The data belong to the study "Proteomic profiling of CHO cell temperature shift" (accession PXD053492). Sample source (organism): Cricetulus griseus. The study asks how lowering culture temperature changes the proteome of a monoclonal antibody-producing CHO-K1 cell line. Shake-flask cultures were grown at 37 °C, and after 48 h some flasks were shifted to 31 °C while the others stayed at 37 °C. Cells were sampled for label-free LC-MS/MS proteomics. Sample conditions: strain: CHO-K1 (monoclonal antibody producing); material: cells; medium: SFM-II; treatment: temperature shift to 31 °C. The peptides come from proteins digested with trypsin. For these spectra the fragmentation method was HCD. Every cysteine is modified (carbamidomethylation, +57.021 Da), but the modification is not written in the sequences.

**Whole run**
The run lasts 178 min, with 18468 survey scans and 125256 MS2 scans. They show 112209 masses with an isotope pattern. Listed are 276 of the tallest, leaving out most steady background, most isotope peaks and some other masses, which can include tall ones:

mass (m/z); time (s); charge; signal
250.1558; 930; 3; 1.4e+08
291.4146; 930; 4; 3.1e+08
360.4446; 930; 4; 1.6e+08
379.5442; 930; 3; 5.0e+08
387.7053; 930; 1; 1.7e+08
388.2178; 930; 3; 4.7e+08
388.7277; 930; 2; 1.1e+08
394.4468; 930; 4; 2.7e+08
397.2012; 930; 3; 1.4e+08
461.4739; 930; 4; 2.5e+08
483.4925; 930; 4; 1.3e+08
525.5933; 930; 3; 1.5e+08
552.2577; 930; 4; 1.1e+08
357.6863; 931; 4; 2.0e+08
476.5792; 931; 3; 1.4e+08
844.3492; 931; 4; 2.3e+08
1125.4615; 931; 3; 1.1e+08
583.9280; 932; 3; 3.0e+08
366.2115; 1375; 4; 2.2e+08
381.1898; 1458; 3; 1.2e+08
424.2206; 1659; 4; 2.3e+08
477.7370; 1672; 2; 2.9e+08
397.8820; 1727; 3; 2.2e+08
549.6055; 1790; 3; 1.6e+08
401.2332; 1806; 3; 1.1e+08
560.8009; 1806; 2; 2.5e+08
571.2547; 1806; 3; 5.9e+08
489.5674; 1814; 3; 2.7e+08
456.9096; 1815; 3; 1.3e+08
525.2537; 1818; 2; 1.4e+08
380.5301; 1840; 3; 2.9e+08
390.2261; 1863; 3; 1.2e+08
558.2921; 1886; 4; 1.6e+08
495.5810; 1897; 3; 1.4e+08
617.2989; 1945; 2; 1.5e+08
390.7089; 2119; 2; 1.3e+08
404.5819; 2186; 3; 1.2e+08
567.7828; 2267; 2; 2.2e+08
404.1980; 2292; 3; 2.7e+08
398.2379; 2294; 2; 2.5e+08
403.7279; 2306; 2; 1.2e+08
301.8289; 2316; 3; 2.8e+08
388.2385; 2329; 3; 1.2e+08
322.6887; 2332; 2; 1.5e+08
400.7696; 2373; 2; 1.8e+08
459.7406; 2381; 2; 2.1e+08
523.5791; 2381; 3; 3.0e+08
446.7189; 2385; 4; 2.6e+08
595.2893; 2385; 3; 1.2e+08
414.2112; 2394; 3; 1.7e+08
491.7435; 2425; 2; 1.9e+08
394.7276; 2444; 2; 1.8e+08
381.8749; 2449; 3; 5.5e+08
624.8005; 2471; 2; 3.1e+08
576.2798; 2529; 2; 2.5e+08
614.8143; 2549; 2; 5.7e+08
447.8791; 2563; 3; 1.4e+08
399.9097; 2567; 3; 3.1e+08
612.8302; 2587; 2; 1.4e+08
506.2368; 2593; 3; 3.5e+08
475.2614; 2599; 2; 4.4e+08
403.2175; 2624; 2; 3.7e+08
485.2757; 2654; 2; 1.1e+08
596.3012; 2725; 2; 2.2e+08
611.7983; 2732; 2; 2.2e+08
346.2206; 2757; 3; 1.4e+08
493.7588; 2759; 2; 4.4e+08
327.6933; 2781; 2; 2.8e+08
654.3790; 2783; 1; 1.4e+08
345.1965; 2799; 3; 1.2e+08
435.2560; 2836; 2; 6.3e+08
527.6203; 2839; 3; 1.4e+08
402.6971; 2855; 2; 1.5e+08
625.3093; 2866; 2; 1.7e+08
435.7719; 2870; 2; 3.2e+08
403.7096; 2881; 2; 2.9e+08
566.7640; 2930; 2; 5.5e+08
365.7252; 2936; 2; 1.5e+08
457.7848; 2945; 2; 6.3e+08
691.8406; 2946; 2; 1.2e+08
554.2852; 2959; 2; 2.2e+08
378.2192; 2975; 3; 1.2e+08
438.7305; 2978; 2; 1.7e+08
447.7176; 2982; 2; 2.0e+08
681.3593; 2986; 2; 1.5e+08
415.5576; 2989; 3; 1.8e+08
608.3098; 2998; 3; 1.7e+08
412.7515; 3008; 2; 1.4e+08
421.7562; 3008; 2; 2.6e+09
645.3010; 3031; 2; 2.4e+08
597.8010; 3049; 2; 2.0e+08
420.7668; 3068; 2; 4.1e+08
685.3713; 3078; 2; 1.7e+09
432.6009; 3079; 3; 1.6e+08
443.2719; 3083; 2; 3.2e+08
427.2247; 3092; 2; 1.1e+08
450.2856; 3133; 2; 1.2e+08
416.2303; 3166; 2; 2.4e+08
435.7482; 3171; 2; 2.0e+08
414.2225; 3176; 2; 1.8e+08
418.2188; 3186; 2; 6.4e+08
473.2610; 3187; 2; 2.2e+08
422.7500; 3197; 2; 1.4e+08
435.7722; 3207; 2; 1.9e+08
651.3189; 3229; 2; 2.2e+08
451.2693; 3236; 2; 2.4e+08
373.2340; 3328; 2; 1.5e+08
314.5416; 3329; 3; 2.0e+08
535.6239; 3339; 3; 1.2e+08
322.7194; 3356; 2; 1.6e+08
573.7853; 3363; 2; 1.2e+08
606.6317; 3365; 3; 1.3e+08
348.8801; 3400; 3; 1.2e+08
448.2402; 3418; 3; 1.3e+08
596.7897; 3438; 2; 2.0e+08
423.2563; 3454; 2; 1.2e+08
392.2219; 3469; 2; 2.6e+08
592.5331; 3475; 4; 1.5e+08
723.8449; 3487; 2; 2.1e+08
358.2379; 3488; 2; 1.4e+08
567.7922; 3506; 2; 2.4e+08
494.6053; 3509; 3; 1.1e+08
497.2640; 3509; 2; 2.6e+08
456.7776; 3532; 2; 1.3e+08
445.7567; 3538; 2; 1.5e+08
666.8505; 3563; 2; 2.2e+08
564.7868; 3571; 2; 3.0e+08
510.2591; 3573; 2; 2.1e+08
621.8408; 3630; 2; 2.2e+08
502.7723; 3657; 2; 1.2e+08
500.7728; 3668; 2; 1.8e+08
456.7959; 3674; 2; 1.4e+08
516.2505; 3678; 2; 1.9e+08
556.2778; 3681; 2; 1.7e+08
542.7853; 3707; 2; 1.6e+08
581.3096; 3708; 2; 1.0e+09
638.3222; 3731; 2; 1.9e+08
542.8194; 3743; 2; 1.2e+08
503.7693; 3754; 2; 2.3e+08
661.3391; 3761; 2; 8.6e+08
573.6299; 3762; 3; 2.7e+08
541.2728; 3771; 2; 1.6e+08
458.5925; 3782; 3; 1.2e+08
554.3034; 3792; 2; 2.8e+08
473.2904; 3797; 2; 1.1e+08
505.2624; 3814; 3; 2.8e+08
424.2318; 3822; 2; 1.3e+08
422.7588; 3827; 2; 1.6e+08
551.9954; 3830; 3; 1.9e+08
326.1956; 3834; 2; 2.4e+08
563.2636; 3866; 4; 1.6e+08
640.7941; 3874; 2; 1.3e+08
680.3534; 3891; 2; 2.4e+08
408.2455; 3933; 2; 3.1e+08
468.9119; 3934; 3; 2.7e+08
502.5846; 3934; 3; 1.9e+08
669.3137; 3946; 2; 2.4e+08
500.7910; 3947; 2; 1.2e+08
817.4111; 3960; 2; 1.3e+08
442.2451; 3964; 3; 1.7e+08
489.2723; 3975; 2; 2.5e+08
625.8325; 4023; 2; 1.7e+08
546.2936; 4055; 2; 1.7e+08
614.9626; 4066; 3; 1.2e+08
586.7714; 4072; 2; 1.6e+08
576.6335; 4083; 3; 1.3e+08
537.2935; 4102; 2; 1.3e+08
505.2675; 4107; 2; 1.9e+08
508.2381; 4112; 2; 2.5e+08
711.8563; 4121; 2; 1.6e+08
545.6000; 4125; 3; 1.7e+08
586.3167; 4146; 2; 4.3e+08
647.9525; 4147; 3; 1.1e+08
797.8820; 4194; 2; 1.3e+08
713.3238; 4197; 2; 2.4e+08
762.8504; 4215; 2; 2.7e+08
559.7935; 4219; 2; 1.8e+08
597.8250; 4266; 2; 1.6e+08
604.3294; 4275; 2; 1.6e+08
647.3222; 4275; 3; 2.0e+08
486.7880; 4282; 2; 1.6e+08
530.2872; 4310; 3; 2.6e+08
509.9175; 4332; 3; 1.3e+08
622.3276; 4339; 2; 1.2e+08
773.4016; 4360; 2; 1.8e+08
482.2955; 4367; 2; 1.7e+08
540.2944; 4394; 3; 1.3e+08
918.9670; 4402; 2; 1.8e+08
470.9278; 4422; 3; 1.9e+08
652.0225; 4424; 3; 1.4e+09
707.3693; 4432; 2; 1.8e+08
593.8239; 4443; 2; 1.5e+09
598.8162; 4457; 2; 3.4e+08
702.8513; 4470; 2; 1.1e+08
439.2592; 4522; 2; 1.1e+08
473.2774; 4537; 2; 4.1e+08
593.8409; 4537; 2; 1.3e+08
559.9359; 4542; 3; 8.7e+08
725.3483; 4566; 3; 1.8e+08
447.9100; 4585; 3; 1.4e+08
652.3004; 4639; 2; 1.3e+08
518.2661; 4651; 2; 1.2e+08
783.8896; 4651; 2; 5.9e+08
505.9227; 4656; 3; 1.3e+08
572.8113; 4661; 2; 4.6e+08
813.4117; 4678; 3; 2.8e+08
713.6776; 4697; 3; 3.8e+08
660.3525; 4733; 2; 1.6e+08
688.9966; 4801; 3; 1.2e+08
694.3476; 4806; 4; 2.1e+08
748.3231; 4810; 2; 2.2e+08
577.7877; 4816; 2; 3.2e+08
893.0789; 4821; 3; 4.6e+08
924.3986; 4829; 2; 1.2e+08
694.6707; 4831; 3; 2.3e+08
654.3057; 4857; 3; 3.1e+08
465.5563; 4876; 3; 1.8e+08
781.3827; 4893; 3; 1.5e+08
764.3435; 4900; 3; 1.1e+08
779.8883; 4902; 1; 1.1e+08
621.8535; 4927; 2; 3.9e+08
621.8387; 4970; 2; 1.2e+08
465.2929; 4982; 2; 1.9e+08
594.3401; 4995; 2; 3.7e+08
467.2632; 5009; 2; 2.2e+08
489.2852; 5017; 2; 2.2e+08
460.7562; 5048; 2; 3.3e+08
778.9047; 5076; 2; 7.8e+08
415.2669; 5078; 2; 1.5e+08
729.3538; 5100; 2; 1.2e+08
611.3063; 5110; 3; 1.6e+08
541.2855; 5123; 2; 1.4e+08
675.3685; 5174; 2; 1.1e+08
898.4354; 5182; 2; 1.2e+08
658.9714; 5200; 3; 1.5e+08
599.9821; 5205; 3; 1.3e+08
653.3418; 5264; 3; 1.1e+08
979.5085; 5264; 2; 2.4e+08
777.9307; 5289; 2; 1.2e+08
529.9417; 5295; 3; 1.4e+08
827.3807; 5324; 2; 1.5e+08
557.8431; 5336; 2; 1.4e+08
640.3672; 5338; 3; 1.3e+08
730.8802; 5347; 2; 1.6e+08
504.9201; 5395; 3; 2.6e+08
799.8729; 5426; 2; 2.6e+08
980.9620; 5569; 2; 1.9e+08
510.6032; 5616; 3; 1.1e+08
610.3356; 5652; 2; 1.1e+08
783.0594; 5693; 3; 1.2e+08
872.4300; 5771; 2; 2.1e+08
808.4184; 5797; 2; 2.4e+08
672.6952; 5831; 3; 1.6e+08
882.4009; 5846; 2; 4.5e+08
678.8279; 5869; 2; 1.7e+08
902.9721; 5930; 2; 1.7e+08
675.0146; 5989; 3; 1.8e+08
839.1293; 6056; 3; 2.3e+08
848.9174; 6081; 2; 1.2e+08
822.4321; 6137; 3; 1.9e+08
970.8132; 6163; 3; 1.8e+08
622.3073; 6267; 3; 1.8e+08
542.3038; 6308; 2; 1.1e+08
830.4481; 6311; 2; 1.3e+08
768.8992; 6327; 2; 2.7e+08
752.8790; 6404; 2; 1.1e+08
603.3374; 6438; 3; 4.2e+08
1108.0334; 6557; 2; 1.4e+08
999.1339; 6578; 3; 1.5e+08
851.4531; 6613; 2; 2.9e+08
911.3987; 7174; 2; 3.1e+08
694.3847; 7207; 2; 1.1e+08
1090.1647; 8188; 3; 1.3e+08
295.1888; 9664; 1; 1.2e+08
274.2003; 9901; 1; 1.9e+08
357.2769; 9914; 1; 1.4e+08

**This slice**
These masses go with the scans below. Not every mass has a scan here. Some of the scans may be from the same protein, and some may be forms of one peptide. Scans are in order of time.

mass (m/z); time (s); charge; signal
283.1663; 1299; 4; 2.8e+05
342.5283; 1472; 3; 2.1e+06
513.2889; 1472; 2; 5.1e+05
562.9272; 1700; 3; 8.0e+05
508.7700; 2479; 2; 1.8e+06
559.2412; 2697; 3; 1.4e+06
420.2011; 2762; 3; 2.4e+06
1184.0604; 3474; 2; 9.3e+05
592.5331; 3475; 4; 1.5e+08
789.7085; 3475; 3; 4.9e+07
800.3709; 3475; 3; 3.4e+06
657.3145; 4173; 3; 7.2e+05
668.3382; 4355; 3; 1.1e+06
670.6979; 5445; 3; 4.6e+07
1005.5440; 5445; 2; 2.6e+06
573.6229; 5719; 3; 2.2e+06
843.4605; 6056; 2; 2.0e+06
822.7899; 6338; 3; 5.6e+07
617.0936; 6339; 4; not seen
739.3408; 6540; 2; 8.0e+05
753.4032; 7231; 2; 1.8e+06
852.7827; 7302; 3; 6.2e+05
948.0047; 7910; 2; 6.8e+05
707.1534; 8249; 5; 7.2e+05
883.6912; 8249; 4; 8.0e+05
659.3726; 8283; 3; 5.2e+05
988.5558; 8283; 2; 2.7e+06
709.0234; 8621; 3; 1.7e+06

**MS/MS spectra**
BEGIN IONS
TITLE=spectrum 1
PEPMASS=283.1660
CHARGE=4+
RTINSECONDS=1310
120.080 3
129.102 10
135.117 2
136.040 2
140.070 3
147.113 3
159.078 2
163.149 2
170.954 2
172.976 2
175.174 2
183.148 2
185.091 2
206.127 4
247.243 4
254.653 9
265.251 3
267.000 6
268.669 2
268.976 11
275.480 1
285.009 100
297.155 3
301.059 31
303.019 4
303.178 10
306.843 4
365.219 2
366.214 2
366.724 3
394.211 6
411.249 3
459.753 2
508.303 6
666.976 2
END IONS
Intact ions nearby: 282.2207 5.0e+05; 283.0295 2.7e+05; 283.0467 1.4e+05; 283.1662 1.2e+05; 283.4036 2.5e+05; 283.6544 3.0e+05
First choice: EGKPLPPHVR
Est. probability: 90%
Protein: Echinoderm microtubule-associated protein-like 2 isoform X2 (Eml2, A0A9J7K9H7)
Assigned peaks:
| m/z | ion |
|---|---|
| 303.18 | y5++ |
| 254.65 | y4++ |
| 508.30 | y4 |
| 394.21 | b4-H2O |
| 206.13 | y3++ |
| 411.25 | y3 |
| 297.16 | b3-H2O |
| 159.08 | a2 |

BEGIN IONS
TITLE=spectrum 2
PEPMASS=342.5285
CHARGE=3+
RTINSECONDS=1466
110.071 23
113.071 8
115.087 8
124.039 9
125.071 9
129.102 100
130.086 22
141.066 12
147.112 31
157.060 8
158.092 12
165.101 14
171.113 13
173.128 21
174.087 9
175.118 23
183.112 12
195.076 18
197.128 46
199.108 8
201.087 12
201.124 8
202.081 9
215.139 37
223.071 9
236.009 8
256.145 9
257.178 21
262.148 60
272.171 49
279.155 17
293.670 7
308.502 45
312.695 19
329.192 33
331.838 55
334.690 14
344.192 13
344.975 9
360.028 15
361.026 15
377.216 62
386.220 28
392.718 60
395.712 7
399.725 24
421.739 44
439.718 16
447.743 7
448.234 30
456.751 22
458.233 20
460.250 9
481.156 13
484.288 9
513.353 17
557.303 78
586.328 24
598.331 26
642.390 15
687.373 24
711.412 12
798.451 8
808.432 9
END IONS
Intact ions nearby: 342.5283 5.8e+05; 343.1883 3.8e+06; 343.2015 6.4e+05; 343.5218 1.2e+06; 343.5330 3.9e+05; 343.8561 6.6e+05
First choice: INSLNHSIK
Est. probability: 90%
Protein: Armadillo repeat containing 10 (Armc10, A0A8C2MY30)
Assigned peaks:
| m/z | ion |
|---|---|
| 129.10 | y1-H2O |
| 147.11 | y1 |
| 448.23 | y8-NH3++ |
| 598.33 | y5 |
| 399.73 | y7++ |
| 110.07 | imm(H) |
| 456.75 | y8++ |
| 130.09 | y1-NH3 |
| 711.41 | y6 |
| 484.29 | y4 |
| 798.45 | y7 |
| 447.74 | y8-H2O++ |

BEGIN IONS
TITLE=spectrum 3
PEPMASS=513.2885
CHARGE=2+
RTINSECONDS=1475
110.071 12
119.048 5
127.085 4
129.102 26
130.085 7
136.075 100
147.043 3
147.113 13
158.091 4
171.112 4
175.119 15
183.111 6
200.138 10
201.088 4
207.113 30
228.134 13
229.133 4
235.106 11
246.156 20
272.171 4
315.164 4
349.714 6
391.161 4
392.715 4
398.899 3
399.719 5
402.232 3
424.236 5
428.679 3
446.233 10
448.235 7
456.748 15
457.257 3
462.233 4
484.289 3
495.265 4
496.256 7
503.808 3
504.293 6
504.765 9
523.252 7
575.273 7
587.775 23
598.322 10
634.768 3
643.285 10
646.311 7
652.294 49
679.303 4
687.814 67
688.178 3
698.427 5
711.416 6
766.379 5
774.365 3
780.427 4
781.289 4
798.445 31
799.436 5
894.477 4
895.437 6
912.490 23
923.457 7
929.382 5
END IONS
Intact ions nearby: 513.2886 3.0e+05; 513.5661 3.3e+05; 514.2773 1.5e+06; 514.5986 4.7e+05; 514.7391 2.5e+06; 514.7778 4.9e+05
The same neutral mass as scan 2, at another charge and at about the same time. Recurring here: that scan's y1, y4, y5, y6, y7, y7++ and y8++.
First choice: INSLNHSIK
Est. probability: 99%
Protein: Armadillo repeat containing 10 (Armc10, A0A8C2MY30)
Assigned peaks:
| m/z | ion |
|---|---|
| 798.45 | y7 |
| 129.10 | y1-H2O |
| 912.49 | y8 |
| 456.75 | y8++ |
| 147.11 | y1 |
| 228.13 | b2 |
| 110.07 | imm(H) |
| 598.32 | y5 |
| 200.14 | a2 |
| 448.24 | y8-NH3++ |
| 130.09 | y1-NH3 |
| 711.42 | y6 |
| 504.29 | p-H2O++ |
| 766.38 | b7 |
| 399.72 | y7++ |
| 315.16 | b3 |
| 894.48 | y8-H2O |
| 780.43 | y7-H2O |
| 484.29 | y4 |

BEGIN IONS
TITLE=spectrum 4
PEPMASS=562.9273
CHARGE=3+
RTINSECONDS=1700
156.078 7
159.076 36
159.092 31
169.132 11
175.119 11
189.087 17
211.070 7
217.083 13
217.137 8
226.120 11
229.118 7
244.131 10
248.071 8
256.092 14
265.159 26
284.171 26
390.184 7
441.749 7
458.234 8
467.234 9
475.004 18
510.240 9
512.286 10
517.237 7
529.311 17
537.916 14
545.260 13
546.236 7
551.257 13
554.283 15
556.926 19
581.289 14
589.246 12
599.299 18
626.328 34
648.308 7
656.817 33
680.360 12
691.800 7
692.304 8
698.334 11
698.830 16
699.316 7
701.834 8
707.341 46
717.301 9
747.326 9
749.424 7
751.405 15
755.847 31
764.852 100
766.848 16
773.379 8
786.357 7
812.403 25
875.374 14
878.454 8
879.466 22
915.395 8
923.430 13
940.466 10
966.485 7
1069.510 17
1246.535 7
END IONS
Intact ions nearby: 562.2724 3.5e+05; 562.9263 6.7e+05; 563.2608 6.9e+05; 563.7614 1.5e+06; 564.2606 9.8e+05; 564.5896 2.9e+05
First choice: GTDTDKEQWNEVHK
Est. probability: 99%
Protein: L-lactate dehydrogenase (I79_017480, G3I255)
Assigned peaks:
| m/z | ion |
|---|---|
| 764.85 | y12++ |
| 707.34 | y11++ |
| 159.08 | b2 |
| 626.33 | y5 |
| 656.82 | y10++ |
| 755.85 | y12-H2O++ |
| 159.09 | imm(W) |
| 284.17 | y2 |
| 812.40 | y6 |
| 556.93 | p-H2O+++ |
| 599.30 | y9++ |
| 189.09 | int. TD-CO |
| 1069.51 | y8 |
| 698.83 | y11-NH3++ |
| 875.37 | b8 |
| 256.09 | b3-H2O |
| 217.08 | int. TD |
| 923.43 | y7-NH3 |
| 698.33 | y11-H2O++ |
| 244.13 | int. DK |
| 512.29 | y4 |
| 940.47 | y7 |
| 747.33 | b7 |
| 510.24 | y12+++ |
| 648.31 | y10-NH3++ |
| 229.12 | int. EV |

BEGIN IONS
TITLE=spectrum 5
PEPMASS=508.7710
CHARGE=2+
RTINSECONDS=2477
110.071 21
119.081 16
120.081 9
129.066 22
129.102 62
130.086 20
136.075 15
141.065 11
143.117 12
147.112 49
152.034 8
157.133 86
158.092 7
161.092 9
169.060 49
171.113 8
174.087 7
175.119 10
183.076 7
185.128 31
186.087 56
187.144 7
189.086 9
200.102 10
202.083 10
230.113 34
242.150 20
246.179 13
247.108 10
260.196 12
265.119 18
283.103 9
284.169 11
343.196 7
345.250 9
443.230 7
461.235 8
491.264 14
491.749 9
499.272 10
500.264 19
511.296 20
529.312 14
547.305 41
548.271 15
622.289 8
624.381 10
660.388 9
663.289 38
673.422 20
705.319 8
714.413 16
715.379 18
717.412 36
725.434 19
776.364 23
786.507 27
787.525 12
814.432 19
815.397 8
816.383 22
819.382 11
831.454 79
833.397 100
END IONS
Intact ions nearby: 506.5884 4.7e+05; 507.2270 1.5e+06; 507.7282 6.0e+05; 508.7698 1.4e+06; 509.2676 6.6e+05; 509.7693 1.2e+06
First choice: GQNGISDVVK
Est. probability: 99%
Protein: L-lactate dehydrogenase (I79_017480, G3I255)
Assigned peaks:
| m/z | ion |
|---|---|
| 831.45 | y8 |
| 129.10 | y1-H2O |
| 186.09 | b2 |
| 147.11 | y1 |
| 169.06 | b2-NH3 |
| 547.31 | y5 |
| 717.41 | y7 |
| 130.09 | y1-NH3 |
| 814.43 | y8-NH3 |
| 246.18 | y2 |
| 345.25 | y3 |
| 660.39 | y6 |
| 283.10 | b3-NH3 |
| 158.09 | a2 |

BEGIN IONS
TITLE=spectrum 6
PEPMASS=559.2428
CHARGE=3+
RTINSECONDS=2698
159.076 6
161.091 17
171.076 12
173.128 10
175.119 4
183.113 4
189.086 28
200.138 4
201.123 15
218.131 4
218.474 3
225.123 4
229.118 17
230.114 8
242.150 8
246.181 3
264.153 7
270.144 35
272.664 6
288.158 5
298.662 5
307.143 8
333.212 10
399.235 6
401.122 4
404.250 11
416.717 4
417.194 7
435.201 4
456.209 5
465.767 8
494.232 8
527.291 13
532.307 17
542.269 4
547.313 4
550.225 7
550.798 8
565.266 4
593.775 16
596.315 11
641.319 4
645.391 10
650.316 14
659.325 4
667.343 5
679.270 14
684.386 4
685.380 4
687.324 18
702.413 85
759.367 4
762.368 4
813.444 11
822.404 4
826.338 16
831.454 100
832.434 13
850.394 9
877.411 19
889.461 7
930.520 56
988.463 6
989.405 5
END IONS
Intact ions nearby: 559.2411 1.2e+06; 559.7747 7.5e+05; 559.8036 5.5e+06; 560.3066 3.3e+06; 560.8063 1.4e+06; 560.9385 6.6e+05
First choice: RIEQCYFEDQCK
Est. probability: 90%
Protein: Metaxin-2 (A0A8C2M4R6)
Assigned peaks:
| m/z | ion |
|---|---|
| 687.32 | b5 |
| 826.34 | y6 |
| 679.27 | y5 |
| 527.29 | b4 |
| 850.39 | b6 |
| 307.14 | y2 |
| 264.15 | b4++ |
| 550.23 | y4 |
| 399.24 | b3 |
| 989.41 | y7 |
| 659.33 | a5 |
| 435.20 | y3 |
Probable co-eluting peptide: STVEGIQASVK (2+), giving b2 189.09, y2 246.18, y3 333.21, y4 404.25, b4 417.19, y5 532.31, y6 645.39, y7 702.41, y8 831.45, y9 930.52

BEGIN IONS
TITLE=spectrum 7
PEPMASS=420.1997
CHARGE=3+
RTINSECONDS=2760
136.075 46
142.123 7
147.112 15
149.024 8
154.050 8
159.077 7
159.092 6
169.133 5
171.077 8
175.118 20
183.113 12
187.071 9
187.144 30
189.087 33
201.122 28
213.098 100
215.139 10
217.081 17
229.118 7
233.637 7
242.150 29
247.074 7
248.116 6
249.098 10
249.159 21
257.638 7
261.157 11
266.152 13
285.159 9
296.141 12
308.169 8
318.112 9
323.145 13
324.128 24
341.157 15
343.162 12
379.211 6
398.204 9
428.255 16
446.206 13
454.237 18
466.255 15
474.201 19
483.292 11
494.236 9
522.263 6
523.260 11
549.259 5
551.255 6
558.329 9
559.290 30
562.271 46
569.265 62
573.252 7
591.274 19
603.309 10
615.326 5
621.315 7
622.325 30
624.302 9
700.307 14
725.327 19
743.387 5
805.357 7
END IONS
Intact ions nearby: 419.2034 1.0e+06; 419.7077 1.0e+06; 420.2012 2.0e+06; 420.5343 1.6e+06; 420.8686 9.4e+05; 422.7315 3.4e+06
First choice: LKGEMMDLQHG
Est. probability: 99%
Protein: L-lactate dehydrogenase (I79_017480, G3I255)
Assigned peaks:
| m/z | ion |
|---|---|
| 213.10 | y2 |
| 569.27 | y5 |
| 559.29 | b5 |
| 324.13 | y3-NH3 |
| 454.24 | y4 |
| 428.26 | b4 |
| 341.16 | y3 |
| 700.31 | y6 |
| 323.15 | y3-H2O |
| 446.21 | int. KGEM |
| 494.24 | int. DLQH |
| 318.11 | int. GEM |
| 805.36 | b7 |
| 573.25 | y10++ |
| 551.26 | y5-H2O |
| 379.21 | int. LQH |

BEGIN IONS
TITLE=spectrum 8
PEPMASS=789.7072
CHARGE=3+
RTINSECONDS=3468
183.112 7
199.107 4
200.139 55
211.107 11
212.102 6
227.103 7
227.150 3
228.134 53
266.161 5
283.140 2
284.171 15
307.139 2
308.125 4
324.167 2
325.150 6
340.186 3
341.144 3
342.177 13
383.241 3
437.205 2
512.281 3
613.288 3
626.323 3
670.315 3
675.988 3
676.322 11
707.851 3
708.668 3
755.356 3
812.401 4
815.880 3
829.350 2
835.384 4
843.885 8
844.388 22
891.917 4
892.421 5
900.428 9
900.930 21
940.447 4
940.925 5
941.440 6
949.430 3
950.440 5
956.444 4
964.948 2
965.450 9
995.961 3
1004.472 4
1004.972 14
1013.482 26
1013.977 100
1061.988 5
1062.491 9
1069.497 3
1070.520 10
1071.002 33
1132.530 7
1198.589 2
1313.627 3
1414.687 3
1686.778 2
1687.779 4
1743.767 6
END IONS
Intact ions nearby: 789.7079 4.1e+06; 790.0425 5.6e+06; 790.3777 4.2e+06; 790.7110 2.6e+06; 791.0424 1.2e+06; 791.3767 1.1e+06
Against scan 4, this peptide measures about 680.34 Da heavier. Shared peaks include scan 4's y2, y4, y5, y6 and y8.
First choice: NLNPELGTDTDKEQWNEVHK
Est. probability: 99%
Protein: L-lactate dehydrogenase (I79_017480, G3I255)
Assigned peaks:
| m/z | ion |
|---|---|
| 200.14 | a2 |
| 228.13 | b2 |
| 1013.48 | y17++ |
| 284.17 | y2 |
| 342.18 | b3 |
| 211.11 | b2-NH3 |
| 1062.49 | y18-NH3++ isotope |
| 900.43 | y15++ |
| 843.89 | y14++ |
| 227.10 | int. PE |
| 325.15 | b3-NH3 |
| 212.10 | int. NP |
| 266.16 | y2-H2O |
| 1061.99 | y18-NH3++ |
| 892.42 | y15-NH3++ isotope |
| 812.40 | y6 |
| 956.44 | y16-NH3++ |
| 1004.47 | y17-H2O++ |
| 891.92 | y15-NH3++ |
| 199.11 | int. PE-CO |
| 1687.78 | y14 isotope |
| 340.19 | int. PEL |
| 341.14 | int. NPE |
| 626.32 | y5 |
| 1069.50 | y8 |
| 675.99 | y17+++ |
| 512.28 | y4 |
| 383.24 | y3 |
| 1686.78 | y14 |
| 964.95 | y16++ |
| 324.17 | b3-H2O |

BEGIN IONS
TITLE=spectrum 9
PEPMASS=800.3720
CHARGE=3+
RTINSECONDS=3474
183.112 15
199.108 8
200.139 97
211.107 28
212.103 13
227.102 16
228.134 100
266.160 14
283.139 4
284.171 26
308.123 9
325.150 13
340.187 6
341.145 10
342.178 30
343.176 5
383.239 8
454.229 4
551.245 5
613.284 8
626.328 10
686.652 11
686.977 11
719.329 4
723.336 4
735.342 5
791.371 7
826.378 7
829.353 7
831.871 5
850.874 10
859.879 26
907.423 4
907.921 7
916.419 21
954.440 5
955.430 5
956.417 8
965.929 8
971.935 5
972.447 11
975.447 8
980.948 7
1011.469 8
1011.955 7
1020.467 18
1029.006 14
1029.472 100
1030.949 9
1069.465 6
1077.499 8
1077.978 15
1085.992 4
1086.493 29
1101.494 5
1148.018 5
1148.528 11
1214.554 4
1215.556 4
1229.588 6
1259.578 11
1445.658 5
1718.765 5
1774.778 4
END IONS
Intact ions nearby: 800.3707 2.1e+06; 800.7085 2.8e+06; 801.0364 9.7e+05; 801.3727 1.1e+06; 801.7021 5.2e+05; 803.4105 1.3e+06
Relative to scan 8, the neutral mass is about 31.99 Da heavier. Recurring here: scan 8's b2, b3, y2, y3 and y5. Shifted by that mass, divided by the ion's charge: that scan's y8 to 1101.49, y14 to 1718.77, y14++ to 859.88, y15++ to 916.42, y16++ to 980.95.
First choice: NLNPELGTDTDKEQW(+31.99)NEVHK
Est. probability: 90%
Protein: L-lactate dehydrogenase (I79_017480, G3I255)
Assigned peaks:
| m/z | ion |
|---|---|
| 1029.47 | y17++ |
| 228.13 | b2 |
| 200.14 | a2 |
| 342.18 | b3 |
| 1086.49 | y18++ |
| 211.11 | b2-NH3 |
| 859.88 | y14++ |
| 284.17 | y2 |
| 916.42 | y15++ |
| 1020.47 | y17-H2O++ |
| 227.10 | int. PE |
| 1077.98 | y18-NH3++ |
| 266.16 | y2-H2O |
| 212.10 | int. NP |
| 325.15 | b3-NH3 |
| 972.45 | y7 |
| 686.65 | y17+++ |
| 341.15 | int. NPE |
| 626.33 | y5 |
| 850.87 | y14-H2O++ |
| 199.11 | int. PE-CO |
| 1077.50 | y18-H2O++ |
| 383.24 | y3 |
| 613.28 | int. PELGTD |
| 826.38 | y6-H2O |
| 907.92 | y15-NH3++ |
| 980.95 | y16++ |
| 1229.59 | y9 |
| 340.19 | int. PEL |
| 1101.49 | y8 |
| 955.43 | y7-NH3 |
| 971.94 | y16-H2O++ |
| 954.44 | b9 |
| 551.25 | y8++ |
| 1445.66 | y11 |
| 1718.77 | y14 |
| 454.23 | int. LNPE |
| 907.42 | y15-H2O++ |
| 723.34 | y11++ |

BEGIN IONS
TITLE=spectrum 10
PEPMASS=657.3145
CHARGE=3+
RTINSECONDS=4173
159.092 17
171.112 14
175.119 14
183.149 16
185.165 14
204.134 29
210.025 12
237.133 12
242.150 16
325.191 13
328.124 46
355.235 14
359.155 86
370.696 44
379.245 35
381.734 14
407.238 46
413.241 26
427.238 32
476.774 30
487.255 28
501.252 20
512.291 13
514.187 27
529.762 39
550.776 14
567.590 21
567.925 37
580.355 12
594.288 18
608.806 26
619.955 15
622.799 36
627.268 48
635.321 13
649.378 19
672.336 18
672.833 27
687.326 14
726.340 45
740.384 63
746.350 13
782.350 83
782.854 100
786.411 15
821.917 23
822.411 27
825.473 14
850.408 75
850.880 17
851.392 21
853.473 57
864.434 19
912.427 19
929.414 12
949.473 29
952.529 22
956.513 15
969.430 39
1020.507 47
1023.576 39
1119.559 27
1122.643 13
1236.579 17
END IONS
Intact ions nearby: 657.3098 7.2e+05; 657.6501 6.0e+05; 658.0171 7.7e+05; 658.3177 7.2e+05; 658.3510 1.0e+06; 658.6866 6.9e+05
First choice: LGVHPLSCHGWVLGEHGD
Est. probability: 99%
Protein: L-lactate dehydrogenase (I79_017480, G3I255)
Assigned peaks:
| m/z | ion |
|---|---|
| 782.85 | y14++ isotope |
| 782.35 | y14++ |
| 627.27 | y6 |
| 328.12 | y3 |
| 407.24 | b4 |
| 726.34 | y7 |
| 529.76 | b10++ |
| 969.43 | y9 |
| 567.93 | y15+++ isotope |
| 622.80 | b11++ |
| 379.25 | a4 |
| 514.19 | y5 |
| 672.83 | b12++ isotope |
| 567.59 | y15+++ |
| 501.25 | b9++ |
| 864.43 | b8 |
| 672.34 | b12++ |
| 159.09 | imm(W) |
| 850.88 | y15++ |
| 171.11 | b2 |

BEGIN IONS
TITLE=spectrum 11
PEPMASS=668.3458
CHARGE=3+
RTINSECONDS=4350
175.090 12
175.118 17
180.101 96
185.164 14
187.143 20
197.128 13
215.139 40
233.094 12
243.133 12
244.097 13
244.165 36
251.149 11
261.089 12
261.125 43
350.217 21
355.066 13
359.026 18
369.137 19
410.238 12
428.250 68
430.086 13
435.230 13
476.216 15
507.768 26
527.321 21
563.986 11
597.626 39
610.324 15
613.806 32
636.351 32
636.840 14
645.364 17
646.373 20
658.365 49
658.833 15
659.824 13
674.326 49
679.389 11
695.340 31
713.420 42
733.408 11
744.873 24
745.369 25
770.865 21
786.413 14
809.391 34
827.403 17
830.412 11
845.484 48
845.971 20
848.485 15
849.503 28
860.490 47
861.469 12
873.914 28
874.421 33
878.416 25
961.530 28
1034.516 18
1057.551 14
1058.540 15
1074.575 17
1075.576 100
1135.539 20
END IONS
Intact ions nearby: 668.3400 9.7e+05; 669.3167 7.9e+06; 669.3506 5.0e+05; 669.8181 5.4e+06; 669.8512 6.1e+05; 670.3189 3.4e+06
First choice: LVHLWNSETHQPLWSR
Est. probability: 90%
Protein: Echinoderm microtubule-associated protein-like 2 isoform X2 (Eml2, A0A9J7K9H7)
Assigned peaks:
| m/z | ion |
|---|---|
| 658.37 | y5 |
| 597.63 | y14+++ |
| 770.87 | y12++ |
| 350.22 | b3 |
| 175.12 | y1 |
| 827.40 | y13++ |
| 786.41 | y6 |
| 185.16 | a2 |

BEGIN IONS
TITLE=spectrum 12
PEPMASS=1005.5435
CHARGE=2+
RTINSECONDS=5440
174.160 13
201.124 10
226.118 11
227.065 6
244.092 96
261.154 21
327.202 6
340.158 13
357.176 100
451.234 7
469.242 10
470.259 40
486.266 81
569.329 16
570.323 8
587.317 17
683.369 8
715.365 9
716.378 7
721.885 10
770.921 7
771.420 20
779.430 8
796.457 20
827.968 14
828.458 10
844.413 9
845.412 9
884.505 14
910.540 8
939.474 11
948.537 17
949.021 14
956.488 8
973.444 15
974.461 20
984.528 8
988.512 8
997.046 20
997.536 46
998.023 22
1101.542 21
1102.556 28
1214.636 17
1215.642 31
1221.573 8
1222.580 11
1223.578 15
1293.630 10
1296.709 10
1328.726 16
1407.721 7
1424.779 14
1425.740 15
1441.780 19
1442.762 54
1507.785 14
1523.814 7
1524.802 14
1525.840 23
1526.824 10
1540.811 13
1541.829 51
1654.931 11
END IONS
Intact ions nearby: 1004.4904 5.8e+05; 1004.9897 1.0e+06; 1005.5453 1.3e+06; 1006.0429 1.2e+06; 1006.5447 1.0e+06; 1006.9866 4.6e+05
First choice: DQLIVNLLKEEQTPQNK
Est. probability: 99%
Protein: L-lactate dehydrogenase (I79_017480, G3I255)
Assigned peaks:
| m/z | ion |
|---|---|
| 357.18 | b3 |
| 244.09 | b2 |
| 486.27 | y4 |
| 470.26 | b4 |
| 1102.56 | y9 isotope |
| 1101.54 | y9 |
| 261.15 | y2 |
| 997.05 | p-NH3++ |
| 796.46 | b7 |
| 1441.78 | y12 |
| 587.32 | y5 |
| 1214.64 | y10 |
| 569.33 | b5 |
| 973.44 | y8 |
| 1507.79 | b13-NH3 |
| 1524.80 | b13 |
| 1540.81 | y13 |
| 340.16 | int. PQN |
| 226.12 | int. PQ |
| 469.24 | y4-NH3 |
| 845.41 | y7 isotope |
| 844.41 | y7 |
| 715.37 | y6 |
| 683.37 | b6 |
| 779.43 | b7-NH3 |
| 1523.81 | y13-NH3 |
| 770.92 | y13++ |
| 327.20 | int. IVN |
| 227.07 | b2-NH3 |

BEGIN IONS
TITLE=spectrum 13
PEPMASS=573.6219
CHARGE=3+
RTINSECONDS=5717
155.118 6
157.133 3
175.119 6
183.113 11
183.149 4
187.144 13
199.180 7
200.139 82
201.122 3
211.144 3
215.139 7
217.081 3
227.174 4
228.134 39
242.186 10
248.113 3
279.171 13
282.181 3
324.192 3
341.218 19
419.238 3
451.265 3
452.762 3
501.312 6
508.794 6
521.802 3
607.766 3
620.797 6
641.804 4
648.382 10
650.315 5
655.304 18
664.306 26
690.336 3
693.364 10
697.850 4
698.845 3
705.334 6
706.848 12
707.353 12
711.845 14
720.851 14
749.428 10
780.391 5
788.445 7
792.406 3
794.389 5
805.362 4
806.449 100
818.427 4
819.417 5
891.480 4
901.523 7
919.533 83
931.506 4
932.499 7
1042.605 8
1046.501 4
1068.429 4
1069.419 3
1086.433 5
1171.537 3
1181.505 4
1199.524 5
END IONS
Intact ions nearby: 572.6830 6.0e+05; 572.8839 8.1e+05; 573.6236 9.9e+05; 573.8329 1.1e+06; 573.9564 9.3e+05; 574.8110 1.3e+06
First choice: LKGEMMDLQHGSLFL
Est. probability: 99%
Protein: L-lactate dehydrogenase (I79_017480, G3I255)
Assigned peaks:
| m/z | ion |
|---|---|
| 664.31 | b12++ |
| 655.30 | b12-H2O++ |
| 720.85 | b13++ |
| 711.85 | b13-H2O++ |
| 279.17 | y2 |
| 242.19 | b2 |
| 620.80 | b11++ |
| 794.39 | b14++ |
| 1046.50 | b9 |
| 805.36 | b7 |
| 282.18 | b3-NH3 |
| 690.34 | b6 |

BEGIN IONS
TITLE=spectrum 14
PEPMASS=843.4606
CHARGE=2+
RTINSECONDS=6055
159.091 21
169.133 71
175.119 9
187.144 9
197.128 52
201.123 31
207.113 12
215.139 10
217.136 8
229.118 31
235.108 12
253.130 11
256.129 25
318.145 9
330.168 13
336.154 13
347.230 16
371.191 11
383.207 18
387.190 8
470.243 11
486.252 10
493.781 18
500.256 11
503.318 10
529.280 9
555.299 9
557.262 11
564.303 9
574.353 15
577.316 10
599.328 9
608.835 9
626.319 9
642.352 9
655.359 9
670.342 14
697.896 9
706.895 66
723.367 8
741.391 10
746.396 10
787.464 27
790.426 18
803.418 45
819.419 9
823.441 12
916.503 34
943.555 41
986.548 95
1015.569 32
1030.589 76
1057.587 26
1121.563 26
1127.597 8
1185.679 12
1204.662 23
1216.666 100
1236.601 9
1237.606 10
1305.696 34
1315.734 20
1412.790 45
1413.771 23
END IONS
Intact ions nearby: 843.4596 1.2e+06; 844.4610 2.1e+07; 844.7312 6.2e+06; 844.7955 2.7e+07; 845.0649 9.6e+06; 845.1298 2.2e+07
First choice: SSVPVWSGVNVAGVSLK
Est. probability: 99%
Protein: L-lactate dehydrogenase (I79_017480, G3I255)
Assigned peaks:
| m/z | ion |
|---|---|
| 1216.67 | y12 |
| 1030.59 | y11 |
| 706.90 | y14++ |
| 1412.79 | y14 |
| 943.56 | y10 |
| 787.46 | y8 |
| 256.13 | b3-H2O |
| 159.09 | imm(W) |
| 1315.73 | y13 |
| 383.21 | int. PVW |
| 347.23 | y3 |
| 574.35 | y6 |
| 371.19 | b4 |
| 503.32 | y5 |
| 608.84 | y12++ |
| 697.90 | y14-H2O++ |

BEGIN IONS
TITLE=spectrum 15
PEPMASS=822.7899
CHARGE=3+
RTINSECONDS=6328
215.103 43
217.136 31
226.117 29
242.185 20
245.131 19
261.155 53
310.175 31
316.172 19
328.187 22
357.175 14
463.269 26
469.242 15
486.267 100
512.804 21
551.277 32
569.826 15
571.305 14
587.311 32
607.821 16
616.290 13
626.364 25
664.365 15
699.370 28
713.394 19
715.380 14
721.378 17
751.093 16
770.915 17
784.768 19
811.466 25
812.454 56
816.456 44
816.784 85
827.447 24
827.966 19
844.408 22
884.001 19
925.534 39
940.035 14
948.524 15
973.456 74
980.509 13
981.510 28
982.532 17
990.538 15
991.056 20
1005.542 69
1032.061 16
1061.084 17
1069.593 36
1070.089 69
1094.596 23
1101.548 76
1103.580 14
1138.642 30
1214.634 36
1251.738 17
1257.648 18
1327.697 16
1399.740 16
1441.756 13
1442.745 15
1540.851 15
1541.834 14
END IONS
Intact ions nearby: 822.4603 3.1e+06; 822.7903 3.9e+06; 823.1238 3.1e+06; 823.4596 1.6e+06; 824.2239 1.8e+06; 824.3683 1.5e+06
Against scan 12, the neutral mass is about 456.28 Da heavier. The peaks in common include scan 12's y5, y6, y7, y8, y9, y10, y12 and y13++.
First choice: (+43.01)-ATLKDQLIVNLLKEEQTPQNK
Est. probability: 50%
Could also be: ATLK(+43.01)DQLIVNLLKEEQTPQNK (confidence 30%)
Protein: L-lactate dehydrogenase (I79_017480, G3I255)
Assigned peaks, taking the likeliest candidate:
| m/z | ion |
|---|---|
| 486.27 | y4 |
| 816.78 | p-H2O+++ |
| 1101.55 | y9 |
| 973.46 | y8 |
| 1005.54 | y17++ |
| 1070.09 | y18++ isotope |
| 261.16 | y2 |
| 1214.63 | y10 |
| 1069.59 | y18++ |
| 551.28 | y9++ |
| 587.31 | y5 |
| 226.12 | int. PQ |
| 827.45 | y14++ |
| 1094.60 | b19-H2O++ |
| 844.41 | y7 |
| 991.06 | b17++ |
| 242.19 | int. LK |
| 884.00 | y15++ |
| 784.77 | y20+++ |
| 713.39 | y18+++ |
| 721.38 | y12++ |
| 1061.08 | y18-NH3++ |
| 770.92 | y13++ |
| 982.53 | b17-NH3++ |
| 751.09 | y19+++ |
| 607.82 | y10++ |
| 1327.70 | y11 |
| 469.24 | y4-NH3 |
| 664.37 | y11++ |
| 1540.85 | y13 |
| 715.38 | y6 |
| 357.18 | int. DQL |
| 1441.76 | y12 |

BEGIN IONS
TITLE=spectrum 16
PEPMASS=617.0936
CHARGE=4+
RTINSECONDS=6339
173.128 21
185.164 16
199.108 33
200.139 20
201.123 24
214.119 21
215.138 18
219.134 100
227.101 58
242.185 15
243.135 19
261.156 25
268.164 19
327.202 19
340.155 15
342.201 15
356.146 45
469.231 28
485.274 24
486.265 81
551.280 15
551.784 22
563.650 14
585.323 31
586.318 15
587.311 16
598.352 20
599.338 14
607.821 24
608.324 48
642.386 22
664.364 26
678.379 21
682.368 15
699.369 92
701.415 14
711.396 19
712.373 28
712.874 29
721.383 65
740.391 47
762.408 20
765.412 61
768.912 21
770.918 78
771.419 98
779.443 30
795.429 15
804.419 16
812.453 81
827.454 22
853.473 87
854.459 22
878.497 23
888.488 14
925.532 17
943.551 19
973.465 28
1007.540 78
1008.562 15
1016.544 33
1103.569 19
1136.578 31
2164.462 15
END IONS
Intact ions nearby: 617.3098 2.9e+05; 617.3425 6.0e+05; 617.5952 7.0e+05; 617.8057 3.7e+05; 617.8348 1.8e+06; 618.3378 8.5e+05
Against scan 12, this peptide measures about 455.27 Da heavier. Shared peaks include that scan's y2, y4, y5, y8 and y13++. Shifted by that mass: scan 12's b2 to 699.37 (b6 here), b3 to 812.45 (b7 here), b4 to 925.53 (b8 here).
First choice: (+42.01)-ATLKDQLIVNLLKEEQTPQNK
Est. probability: 95%
Protein: L-lactate dehydrogenase (I79_017480, G3I255)
Assigned peaks:
| m/z | ion |
|---|---|
| 771.42 | y13++ isotope |
| 699.37 | b6 |
| 812.45 | b7 |
| 486.27 | y4 |
| 770.92 | y13++ |
| 721.38 | y12++ |
| 712.87 | y12-NH3++ |
| 712.37 | y12-H2O++ |
| 973.47 | y8 |
| 664.36 | y11++ |
| 261.16 | y2 |
| 607.82 | y10++ |
| 485.27 | int. LKDQ |
| 827.45 | y14++ |
| 762.41 | y13-NH3++ |
| 327.20 | int. IVN |
| 925.53 | b8 |
| 587.31 | y5 |
| 795.43 | b7-NH3 |
| 551.28 | y9++ |

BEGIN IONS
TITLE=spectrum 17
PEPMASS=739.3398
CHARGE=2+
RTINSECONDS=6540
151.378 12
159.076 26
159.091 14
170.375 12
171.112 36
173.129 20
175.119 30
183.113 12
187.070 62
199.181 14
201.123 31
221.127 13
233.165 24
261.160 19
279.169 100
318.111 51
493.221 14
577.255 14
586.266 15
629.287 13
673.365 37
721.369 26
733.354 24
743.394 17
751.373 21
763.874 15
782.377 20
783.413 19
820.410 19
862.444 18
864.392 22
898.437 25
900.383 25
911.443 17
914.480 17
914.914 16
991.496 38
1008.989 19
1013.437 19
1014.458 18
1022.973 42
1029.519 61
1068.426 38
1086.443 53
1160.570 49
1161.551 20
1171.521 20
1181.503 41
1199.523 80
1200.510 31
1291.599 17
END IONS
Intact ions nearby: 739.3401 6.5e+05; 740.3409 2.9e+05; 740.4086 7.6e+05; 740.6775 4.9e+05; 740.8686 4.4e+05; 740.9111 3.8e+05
First choice: GEMMDLQHGSLFL
Est. probability: 99%
Protein: L-lactate dehydrogenase (I79_017480, G3I255)
Assigned peaks:
| m/z | ion |
|---|---|
| 279.17 | y2 |
| 1199.52 | b11 |
| 187.07 | b2 |
| 1029.52 | y9 |
| 1086.44 | b10 |
| 318.11 | b3 |
| 1160.57 | y10 |
| 1181.50 | b11-H2O |
| 1068.43 | b10-H2O |
| 673.37 | y6 |
| 201.12 | int. SL |
| 159.08 | a2 |
| 1171.52 | a11 |
| 173.13 | int. SL-CO |
| 261.16 | y2-H2O |
| 783.41 | y7-H2O |
| 1291.60 | y11 |
| 183.11 | int. SL-H2O |

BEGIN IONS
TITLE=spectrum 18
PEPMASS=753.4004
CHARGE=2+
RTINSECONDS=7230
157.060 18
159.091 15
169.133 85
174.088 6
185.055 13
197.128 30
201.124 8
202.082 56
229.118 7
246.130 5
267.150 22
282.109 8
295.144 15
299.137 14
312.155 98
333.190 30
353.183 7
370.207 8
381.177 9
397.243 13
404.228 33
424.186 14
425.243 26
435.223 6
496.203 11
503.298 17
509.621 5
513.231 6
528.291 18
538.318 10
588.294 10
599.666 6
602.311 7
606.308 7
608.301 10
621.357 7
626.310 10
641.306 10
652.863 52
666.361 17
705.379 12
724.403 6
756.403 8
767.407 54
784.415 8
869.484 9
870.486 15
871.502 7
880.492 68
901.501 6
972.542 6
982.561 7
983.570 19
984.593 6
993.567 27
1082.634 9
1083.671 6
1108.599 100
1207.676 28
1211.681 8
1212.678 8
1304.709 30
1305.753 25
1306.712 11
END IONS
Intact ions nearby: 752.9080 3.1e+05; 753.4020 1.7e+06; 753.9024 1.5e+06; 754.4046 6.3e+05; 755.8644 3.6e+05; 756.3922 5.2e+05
First choice: SNPVDILTYVAWK
Est. probability: 99%
Protein: L-lactate dehydrogenase (I79_017480, G3I255)
Assigned peaks:
| m/z | ion |
|---|---|
| 1108.60 | y9 |
| 312.16 | int. PVD |
| 169.13 | int. PV-CO |
| 880.49 | y7 |
| 202.08 | b2 |
| 767.41 | y6 |
| 652.86 | y11++ |
| 404.23 | y3 |
| 333.19 | y2 |
| 1304.71 | y11 |
| 197.13 | int. PV |
| 1207.68 | y10 |
| 993.57 | y8 |
| 666.36 | y5 |
| 503.30 | y4 |
| 159.09 | imm(W) |
| 299.14 | b3 |
| 185.06 | b2-NH3 |
| 496.20 | b5-NH3 |
| 538.32 | int. PVDIL |
| 626.31 | b6 |
| 608.30 | b6-H2O |
| 381.18 | b4-NH3 |
| 201.12 | int. DI-CO |
| 282.11 | b3-NH3 |
| 229.12 | int. DI |
| 435.22 | int. TYVA |
| 174.09 | a2 |
| 513.23 | b5 |

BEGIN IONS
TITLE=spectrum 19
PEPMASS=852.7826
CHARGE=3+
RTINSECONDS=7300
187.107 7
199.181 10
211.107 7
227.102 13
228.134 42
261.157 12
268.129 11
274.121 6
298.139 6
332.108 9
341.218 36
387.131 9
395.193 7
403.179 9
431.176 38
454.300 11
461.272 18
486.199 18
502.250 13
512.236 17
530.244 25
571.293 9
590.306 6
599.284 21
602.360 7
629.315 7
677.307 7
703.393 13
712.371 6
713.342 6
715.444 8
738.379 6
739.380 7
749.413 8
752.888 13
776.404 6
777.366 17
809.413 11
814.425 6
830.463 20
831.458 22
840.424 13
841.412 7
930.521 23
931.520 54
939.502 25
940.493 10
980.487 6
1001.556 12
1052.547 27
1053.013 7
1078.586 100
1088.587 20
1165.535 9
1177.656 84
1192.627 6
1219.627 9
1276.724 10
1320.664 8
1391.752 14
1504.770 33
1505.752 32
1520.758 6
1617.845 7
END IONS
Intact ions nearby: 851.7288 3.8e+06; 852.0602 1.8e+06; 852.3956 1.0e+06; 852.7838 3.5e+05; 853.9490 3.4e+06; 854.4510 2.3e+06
First choice: VQILPECVLPSTMSAVQLESLNK
Est. probability: 99%
Protein: Protein cereblon (H671_8g19366, A0A061HX13)
Assigned peaks:
| m/z | ion |
|---|---|
| 228.13 | b2 |
| 341.22 | b3 |
| 1504.77 | y14 |
| 939.50 | b8 |
| 930.52 | y8 |
| 831.46 | y7 |
| 599.28 | int. PECVL |
| 1088.59 | y10 |
| 486.20 | int. PECV |
| 461.27 | y4 |
| 703.39 | y6 |
| 752.89 | y14++ |
| 840.42 | b7 |
| 1001.56 | y9 |
| 261.16 | y2 |
| 454.30 | b4 |
| 387.13 | int. PEC |
| 1219.63 | y11 |
| 1320.66 | y12 |
| 211.11 | b2-NH3 |
| 1617.85 | y15 |
| 739.38 | y20+++ |
| 814.43 | y7-NH3 |
| 590.31 | y5 |

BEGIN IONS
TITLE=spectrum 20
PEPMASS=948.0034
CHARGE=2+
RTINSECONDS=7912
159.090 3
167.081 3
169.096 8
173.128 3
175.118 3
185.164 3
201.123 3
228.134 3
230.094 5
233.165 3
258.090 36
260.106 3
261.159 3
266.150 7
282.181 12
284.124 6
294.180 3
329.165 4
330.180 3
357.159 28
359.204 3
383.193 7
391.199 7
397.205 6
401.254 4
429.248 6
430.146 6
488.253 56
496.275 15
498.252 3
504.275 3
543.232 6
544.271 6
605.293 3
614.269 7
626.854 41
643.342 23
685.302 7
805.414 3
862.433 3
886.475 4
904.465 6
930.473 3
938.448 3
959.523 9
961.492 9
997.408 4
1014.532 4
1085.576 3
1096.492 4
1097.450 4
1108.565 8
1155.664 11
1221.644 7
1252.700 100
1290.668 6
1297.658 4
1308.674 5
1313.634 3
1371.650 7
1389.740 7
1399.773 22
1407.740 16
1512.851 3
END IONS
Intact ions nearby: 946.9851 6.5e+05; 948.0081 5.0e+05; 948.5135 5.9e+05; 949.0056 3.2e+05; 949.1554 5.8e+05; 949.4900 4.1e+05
First choice: GLYGIKDDVFLSVPCVL
Est. probability: 99%
Protein: L-lactate dehydrogenase (I79_017480, G3I255)
Assigned peaks:
| m/z | ion |
|---|---|
| 488.25 | y4 |
| 357.16 | int. VPC |
| 1407.74 | b13 |
| 961.49 | b9 |
| 1108.57 | b10 |
| 1389.74 | b13-H2O |
| 391.20 | b4 |
| 1221.64 | b11 |
| 1290.67 | b12-H2O |
| 1308.67 | b12 |
| 862.43 | b8 |
| 504.28 | b5 |

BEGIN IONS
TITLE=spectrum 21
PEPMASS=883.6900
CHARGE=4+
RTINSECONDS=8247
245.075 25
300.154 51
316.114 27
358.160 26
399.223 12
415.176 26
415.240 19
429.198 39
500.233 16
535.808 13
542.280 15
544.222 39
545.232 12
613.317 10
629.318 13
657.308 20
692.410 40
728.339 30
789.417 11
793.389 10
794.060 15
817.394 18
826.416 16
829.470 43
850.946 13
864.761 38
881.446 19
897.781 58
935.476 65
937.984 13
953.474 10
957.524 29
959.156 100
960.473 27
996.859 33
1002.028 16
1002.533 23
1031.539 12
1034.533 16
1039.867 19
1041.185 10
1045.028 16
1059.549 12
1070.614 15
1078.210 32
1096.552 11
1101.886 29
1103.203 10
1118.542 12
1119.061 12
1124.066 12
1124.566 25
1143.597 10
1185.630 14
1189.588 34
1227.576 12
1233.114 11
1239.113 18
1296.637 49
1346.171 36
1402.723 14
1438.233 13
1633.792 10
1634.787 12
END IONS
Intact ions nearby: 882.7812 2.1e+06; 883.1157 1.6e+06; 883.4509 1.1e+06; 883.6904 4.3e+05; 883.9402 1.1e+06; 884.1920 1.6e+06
First choice: DLADELALVDVMEDKLKGEMMDLQHGSLFLR
Est. probability: 99%
Protein: L-lactate dehydrogenase (I79_017480, G3I255)
Assigned peaks:
| m/z | ion |
|---|---|
| 959.16 | y25+++ |
| 935.48 | y24+++ |
| 897.78 | y23+++ |
| 300.15 | b3 |
| 1296.64 | y22++ |
| 829.47 | y7 |
| 692.41 | y6 |
| 429.20 | int. LADE |
| 544.22 | b5 |
| 864.76 | y22+++ |
| 1346.17 | y23++ |
| 1189.59 | y20++ |
| 996.86 | y26+++ |
| 1078.21 | y28+++ |
| 728.34 | b7 |
| 957.52 | y8 |
| 1101.89 | y29+++ |
| 316.11 | int. ADE |
| 358.16 | int. DEL |
| 415.18 | b4 |
| 245.08 | int. DE |
| 1124.57 | y19++ isotope |
| 1002.53 | y17++ isotope |
| 657.31 | b6 |
| 881.45 | y15++ |
| 415.24 | y7++ |
| 1039.87 | y27+++ |
| 1239.11 | y21++ |
| 817.39 | y14++ |
| 1002.03 | y17++ |
| 826.42 | y21+++ |
| 1070.61 | y9 |
| 1402.72 | y24++ |
| 1185.63 | y10 |
| 937.98 | y16++ |
| 1438.23 | y25++ |
| 535.81 | y9++ |
| 629.32 | a6 |
| 1059.55 | y18++ |
| 1124.07 | y19++ |
| 399.22 | int. ALVD |
| 1634.79 | y14 isotope |
| 1633.79 | y14 |
| 793.39 | y20+++ |

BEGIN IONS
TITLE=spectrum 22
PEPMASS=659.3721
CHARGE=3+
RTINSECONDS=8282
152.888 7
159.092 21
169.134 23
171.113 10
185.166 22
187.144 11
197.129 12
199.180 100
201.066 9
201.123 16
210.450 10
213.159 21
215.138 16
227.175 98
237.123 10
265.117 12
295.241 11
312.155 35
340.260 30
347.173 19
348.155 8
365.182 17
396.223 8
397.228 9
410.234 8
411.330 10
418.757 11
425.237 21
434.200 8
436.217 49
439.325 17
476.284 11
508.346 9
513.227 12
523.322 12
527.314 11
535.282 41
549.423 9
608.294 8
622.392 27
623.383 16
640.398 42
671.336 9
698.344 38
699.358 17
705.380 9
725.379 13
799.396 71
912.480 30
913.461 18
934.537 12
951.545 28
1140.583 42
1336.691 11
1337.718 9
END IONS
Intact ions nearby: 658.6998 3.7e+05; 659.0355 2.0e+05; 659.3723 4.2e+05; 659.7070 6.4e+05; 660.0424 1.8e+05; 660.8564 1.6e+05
First choice: LLIVSNPVDILTYMAWK
Est. probability: 90%
Protein: a variant or close relative of L-lactate dehydrogenase (I79_017480, G3I255)
Assigned peaks:
| m/z | ion |
|---|---|
| 199.18 | a2 |
| 227.18 | b2 |
| 799.40 | y6 |
| 1140.58 | y9 |
| 640.40 | b6 |
| 698.34 | y5 |
| 312.16 | int. PVD |
| 340.26 | b3 |
| 912.48 | y7 |
| 951.55 | b9 |
| 622.39 | b6-H2O |
| 169.13 | int. PV-CO |
| 185.17 | int. IV-CO |
| 213.16 | int. IV |
| 159.09 | imm(W) |
| 425.24 | int. PVDI |
| 439.33 | b4 |
| 215.14 | int. LT |
| 623.38 | b6-NH3 |
| 265.12 | int. TY |
| 934.54 | b9-NH3 |
| 197.13 | int. PV |
| 1336.69 | y11 |
| 187.14 | int. LT-CO |
| 237.12 | int. TY-CO |
| 411.33 | a4 |
| 508.35 | b5-H2O |

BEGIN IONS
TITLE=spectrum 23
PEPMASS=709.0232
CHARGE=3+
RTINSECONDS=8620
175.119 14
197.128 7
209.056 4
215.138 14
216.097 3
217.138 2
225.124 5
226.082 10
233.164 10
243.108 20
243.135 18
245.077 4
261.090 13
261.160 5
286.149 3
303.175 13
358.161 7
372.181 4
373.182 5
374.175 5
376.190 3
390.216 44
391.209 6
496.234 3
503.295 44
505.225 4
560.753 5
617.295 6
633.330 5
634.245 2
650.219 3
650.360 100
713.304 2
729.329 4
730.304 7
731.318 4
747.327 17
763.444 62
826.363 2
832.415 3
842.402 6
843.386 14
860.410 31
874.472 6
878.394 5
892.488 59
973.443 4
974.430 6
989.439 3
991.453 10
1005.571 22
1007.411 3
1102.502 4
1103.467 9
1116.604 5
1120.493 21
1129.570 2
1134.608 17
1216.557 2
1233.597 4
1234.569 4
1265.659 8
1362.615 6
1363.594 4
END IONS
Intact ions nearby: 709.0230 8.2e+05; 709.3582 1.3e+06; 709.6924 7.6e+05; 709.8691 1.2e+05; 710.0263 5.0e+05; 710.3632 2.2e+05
First choice: NQFIDELMELEIFLSQR
Est. probability: 98%
Protein: CDK5 regulatory subunit associated protein 3 (Cdk5rap3, A0A8C2LKA0)
Assigned peaks:
| m/z | ion |
|---|---|
| 650.36 | y5 |
| 763.44 | y6 |
| 892.49 | y7 |
| 503.30 | y4 |
| 860.41 | b7 |
| 1005.57 | y8 |
| 1120.49 | b9 |
| 243.11 | b2 |
| 243.14 | int. EL |
| 747.33 | b6 |
| 1134.61 | y9 |
| 175.12 | y1 |
| 215.14 | int. EL-CO |
| 843.39 | b7-NH3 |
| 303.18 | y2 |
| 261.09 | int. ME |
| 226.08 | b2-NH3 |
| 991.45 | b8 |
| 233.16 | int. FI-CO |
| 1103.47 | b9-NH3 |
| 1265.66 | y10 |
| 358.16 | int. IDE |
| 730.30 | b6-NH3 |
| 1362.62 | b11 |
| 974.43 | b8-NH3 |
| 842.40 | b7-H2O |
| 874.47 | y7-H2O |
| 261.16 | int. FI |
| 373.18 | y3-NH3 |
| 633.33 | y10++ |
| 374.18 | int. ELM |
| 1116.60 | y9-H2O |
| 225.12 | int. EL-H2O |
| 1233.60 | b10 |
| 245.08 | int. DE |
| 973.44 | b8-H2O |
| 729.33 | b6-H2O |
| 1102.50 | b9-H2O |
| 505.23 | int. FIDE |
| 286.15 | y2-NH3 |
| 832.42 | a7 |
| 216.10 | int. SQ |
| 1216.56 | b10-NH3 |

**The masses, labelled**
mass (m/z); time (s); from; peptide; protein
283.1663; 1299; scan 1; EGKPLPPHVR; Eml2
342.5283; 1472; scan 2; INSLNHSIK; Armc10
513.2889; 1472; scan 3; INSLNHSIK; Armc10
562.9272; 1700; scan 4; GTDTDKEQWNEVHK; L-lactate dehydrogenase (G3I255)
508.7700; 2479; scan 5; GQNGISDVVK; L-lactate dehydrogenase (G3I255)
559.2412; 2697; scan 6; RIEQCYFEDQCK; Metaxin-2 (A0A8C2M4R6)
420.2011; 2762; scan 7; LKGEMMDLQHG; L-lactate dehydrogenase (G3I255)
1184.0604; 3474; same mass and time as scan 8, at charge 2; NLNPELGTDTDKEQWNEVHK; L-lactate dehydrogenase (G3I255)
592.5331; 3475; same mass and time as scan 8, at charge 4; NLNPELGTDTDKEQWNEVHK; L-lactate dehydrogenase (G3I255)
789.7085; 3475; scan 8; NLNPELGTDTDKEQWNEVHK; L-lactate dehydrogenase (G3I255)
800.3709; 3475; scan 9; NLNPELGTDTDKEQW(+31.99)NEVHK; L-lactate dehydrogenase (G3I255)
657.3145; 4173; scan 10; LGVHPLSCHGWVLGEHGD; L-lactate dehydrogenase (G3I255)
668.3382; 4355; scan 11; LVHLWNSETHQPLWSR; Eml2
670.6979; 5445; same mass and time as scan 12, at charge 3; DQLIVNLLKEEQTPQNK; L-lactate dehydrogenase (G3I255)
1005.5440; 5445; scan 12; DQLIVNLLKEEQTPQNK; L-lactate dehydrogenase (G3I255)
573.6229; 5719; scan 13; LKGEMMDLQHGSLFL; L-lactate dehydrogenase (G3I255)
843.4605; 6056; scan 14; SSVPVWSGVNVAGVSLK; L-lactate dehydrogenase (G3I255)
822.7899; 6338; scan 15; (+43.01)-ATLKDQLIVNLLKEEQTPQNK (site uncertain); L-lactate dehydrogenase (G3I255)
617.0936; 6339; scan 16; (+42.01)-ATLKDQLIVNLLKEEQTPQNK; L-lactate dehydrogenase (G3I255)
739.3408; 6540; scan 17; GEMMDLQHGSLFL; L-lactate dehydrogenase (G3I255)
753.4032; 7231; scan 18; SNPVDILTYVAWK; L-lactate dehydrogenase (G3I255)
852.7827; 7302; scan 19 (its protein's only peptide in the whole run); VQILPECVLPSTMSAVQLESLNK; Protein cereblon (A0A061HX13) (rests on one peptide)
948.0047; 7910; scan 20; GLYGIKDDVFLSVPCVL; L-lactate dehydrogenase (G3I255)
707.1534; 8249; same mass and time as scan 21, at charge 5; DLADELALVDVMEDKLKGEMMDLQHGSLFLR; L-lactate dehydrogenase (G3I255)
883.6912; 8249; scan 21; DLADELALVDVMEDKLKGEMMDLQHGSLFLR; L-lactate dehydrogenase (G3I255)
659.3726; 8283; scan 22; LLIVSNPVDILTYMAWK; a variant or close relative of L-lactate dehydrogenase (G3I255)
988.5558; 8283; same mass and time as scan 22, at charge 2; LLIVSNPVDILTYMAWK; a variant or close relative of L-lactate dehydrogenase (G3I255)
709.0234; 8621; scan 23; NQFIDELMELEIFLSQR; Cdk5rap3

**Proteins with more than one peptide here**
- Scans 1 and 11: 2 peptides of Echinoderm microtubule-associated protein-like 2 isoform X2 (Eml2, A0A9J7K9H7). These scans cover residues 277-286 and 546-561 of its 795 residues.
- Scans 4, 5, 7, 8, 9, 10, 12, 13, 14, 15, 16, 17, 18, 20, 21 and 22: 14 peptides of L-lactate dehydrogenase (I79_017480, G3I255) or of its close relatives.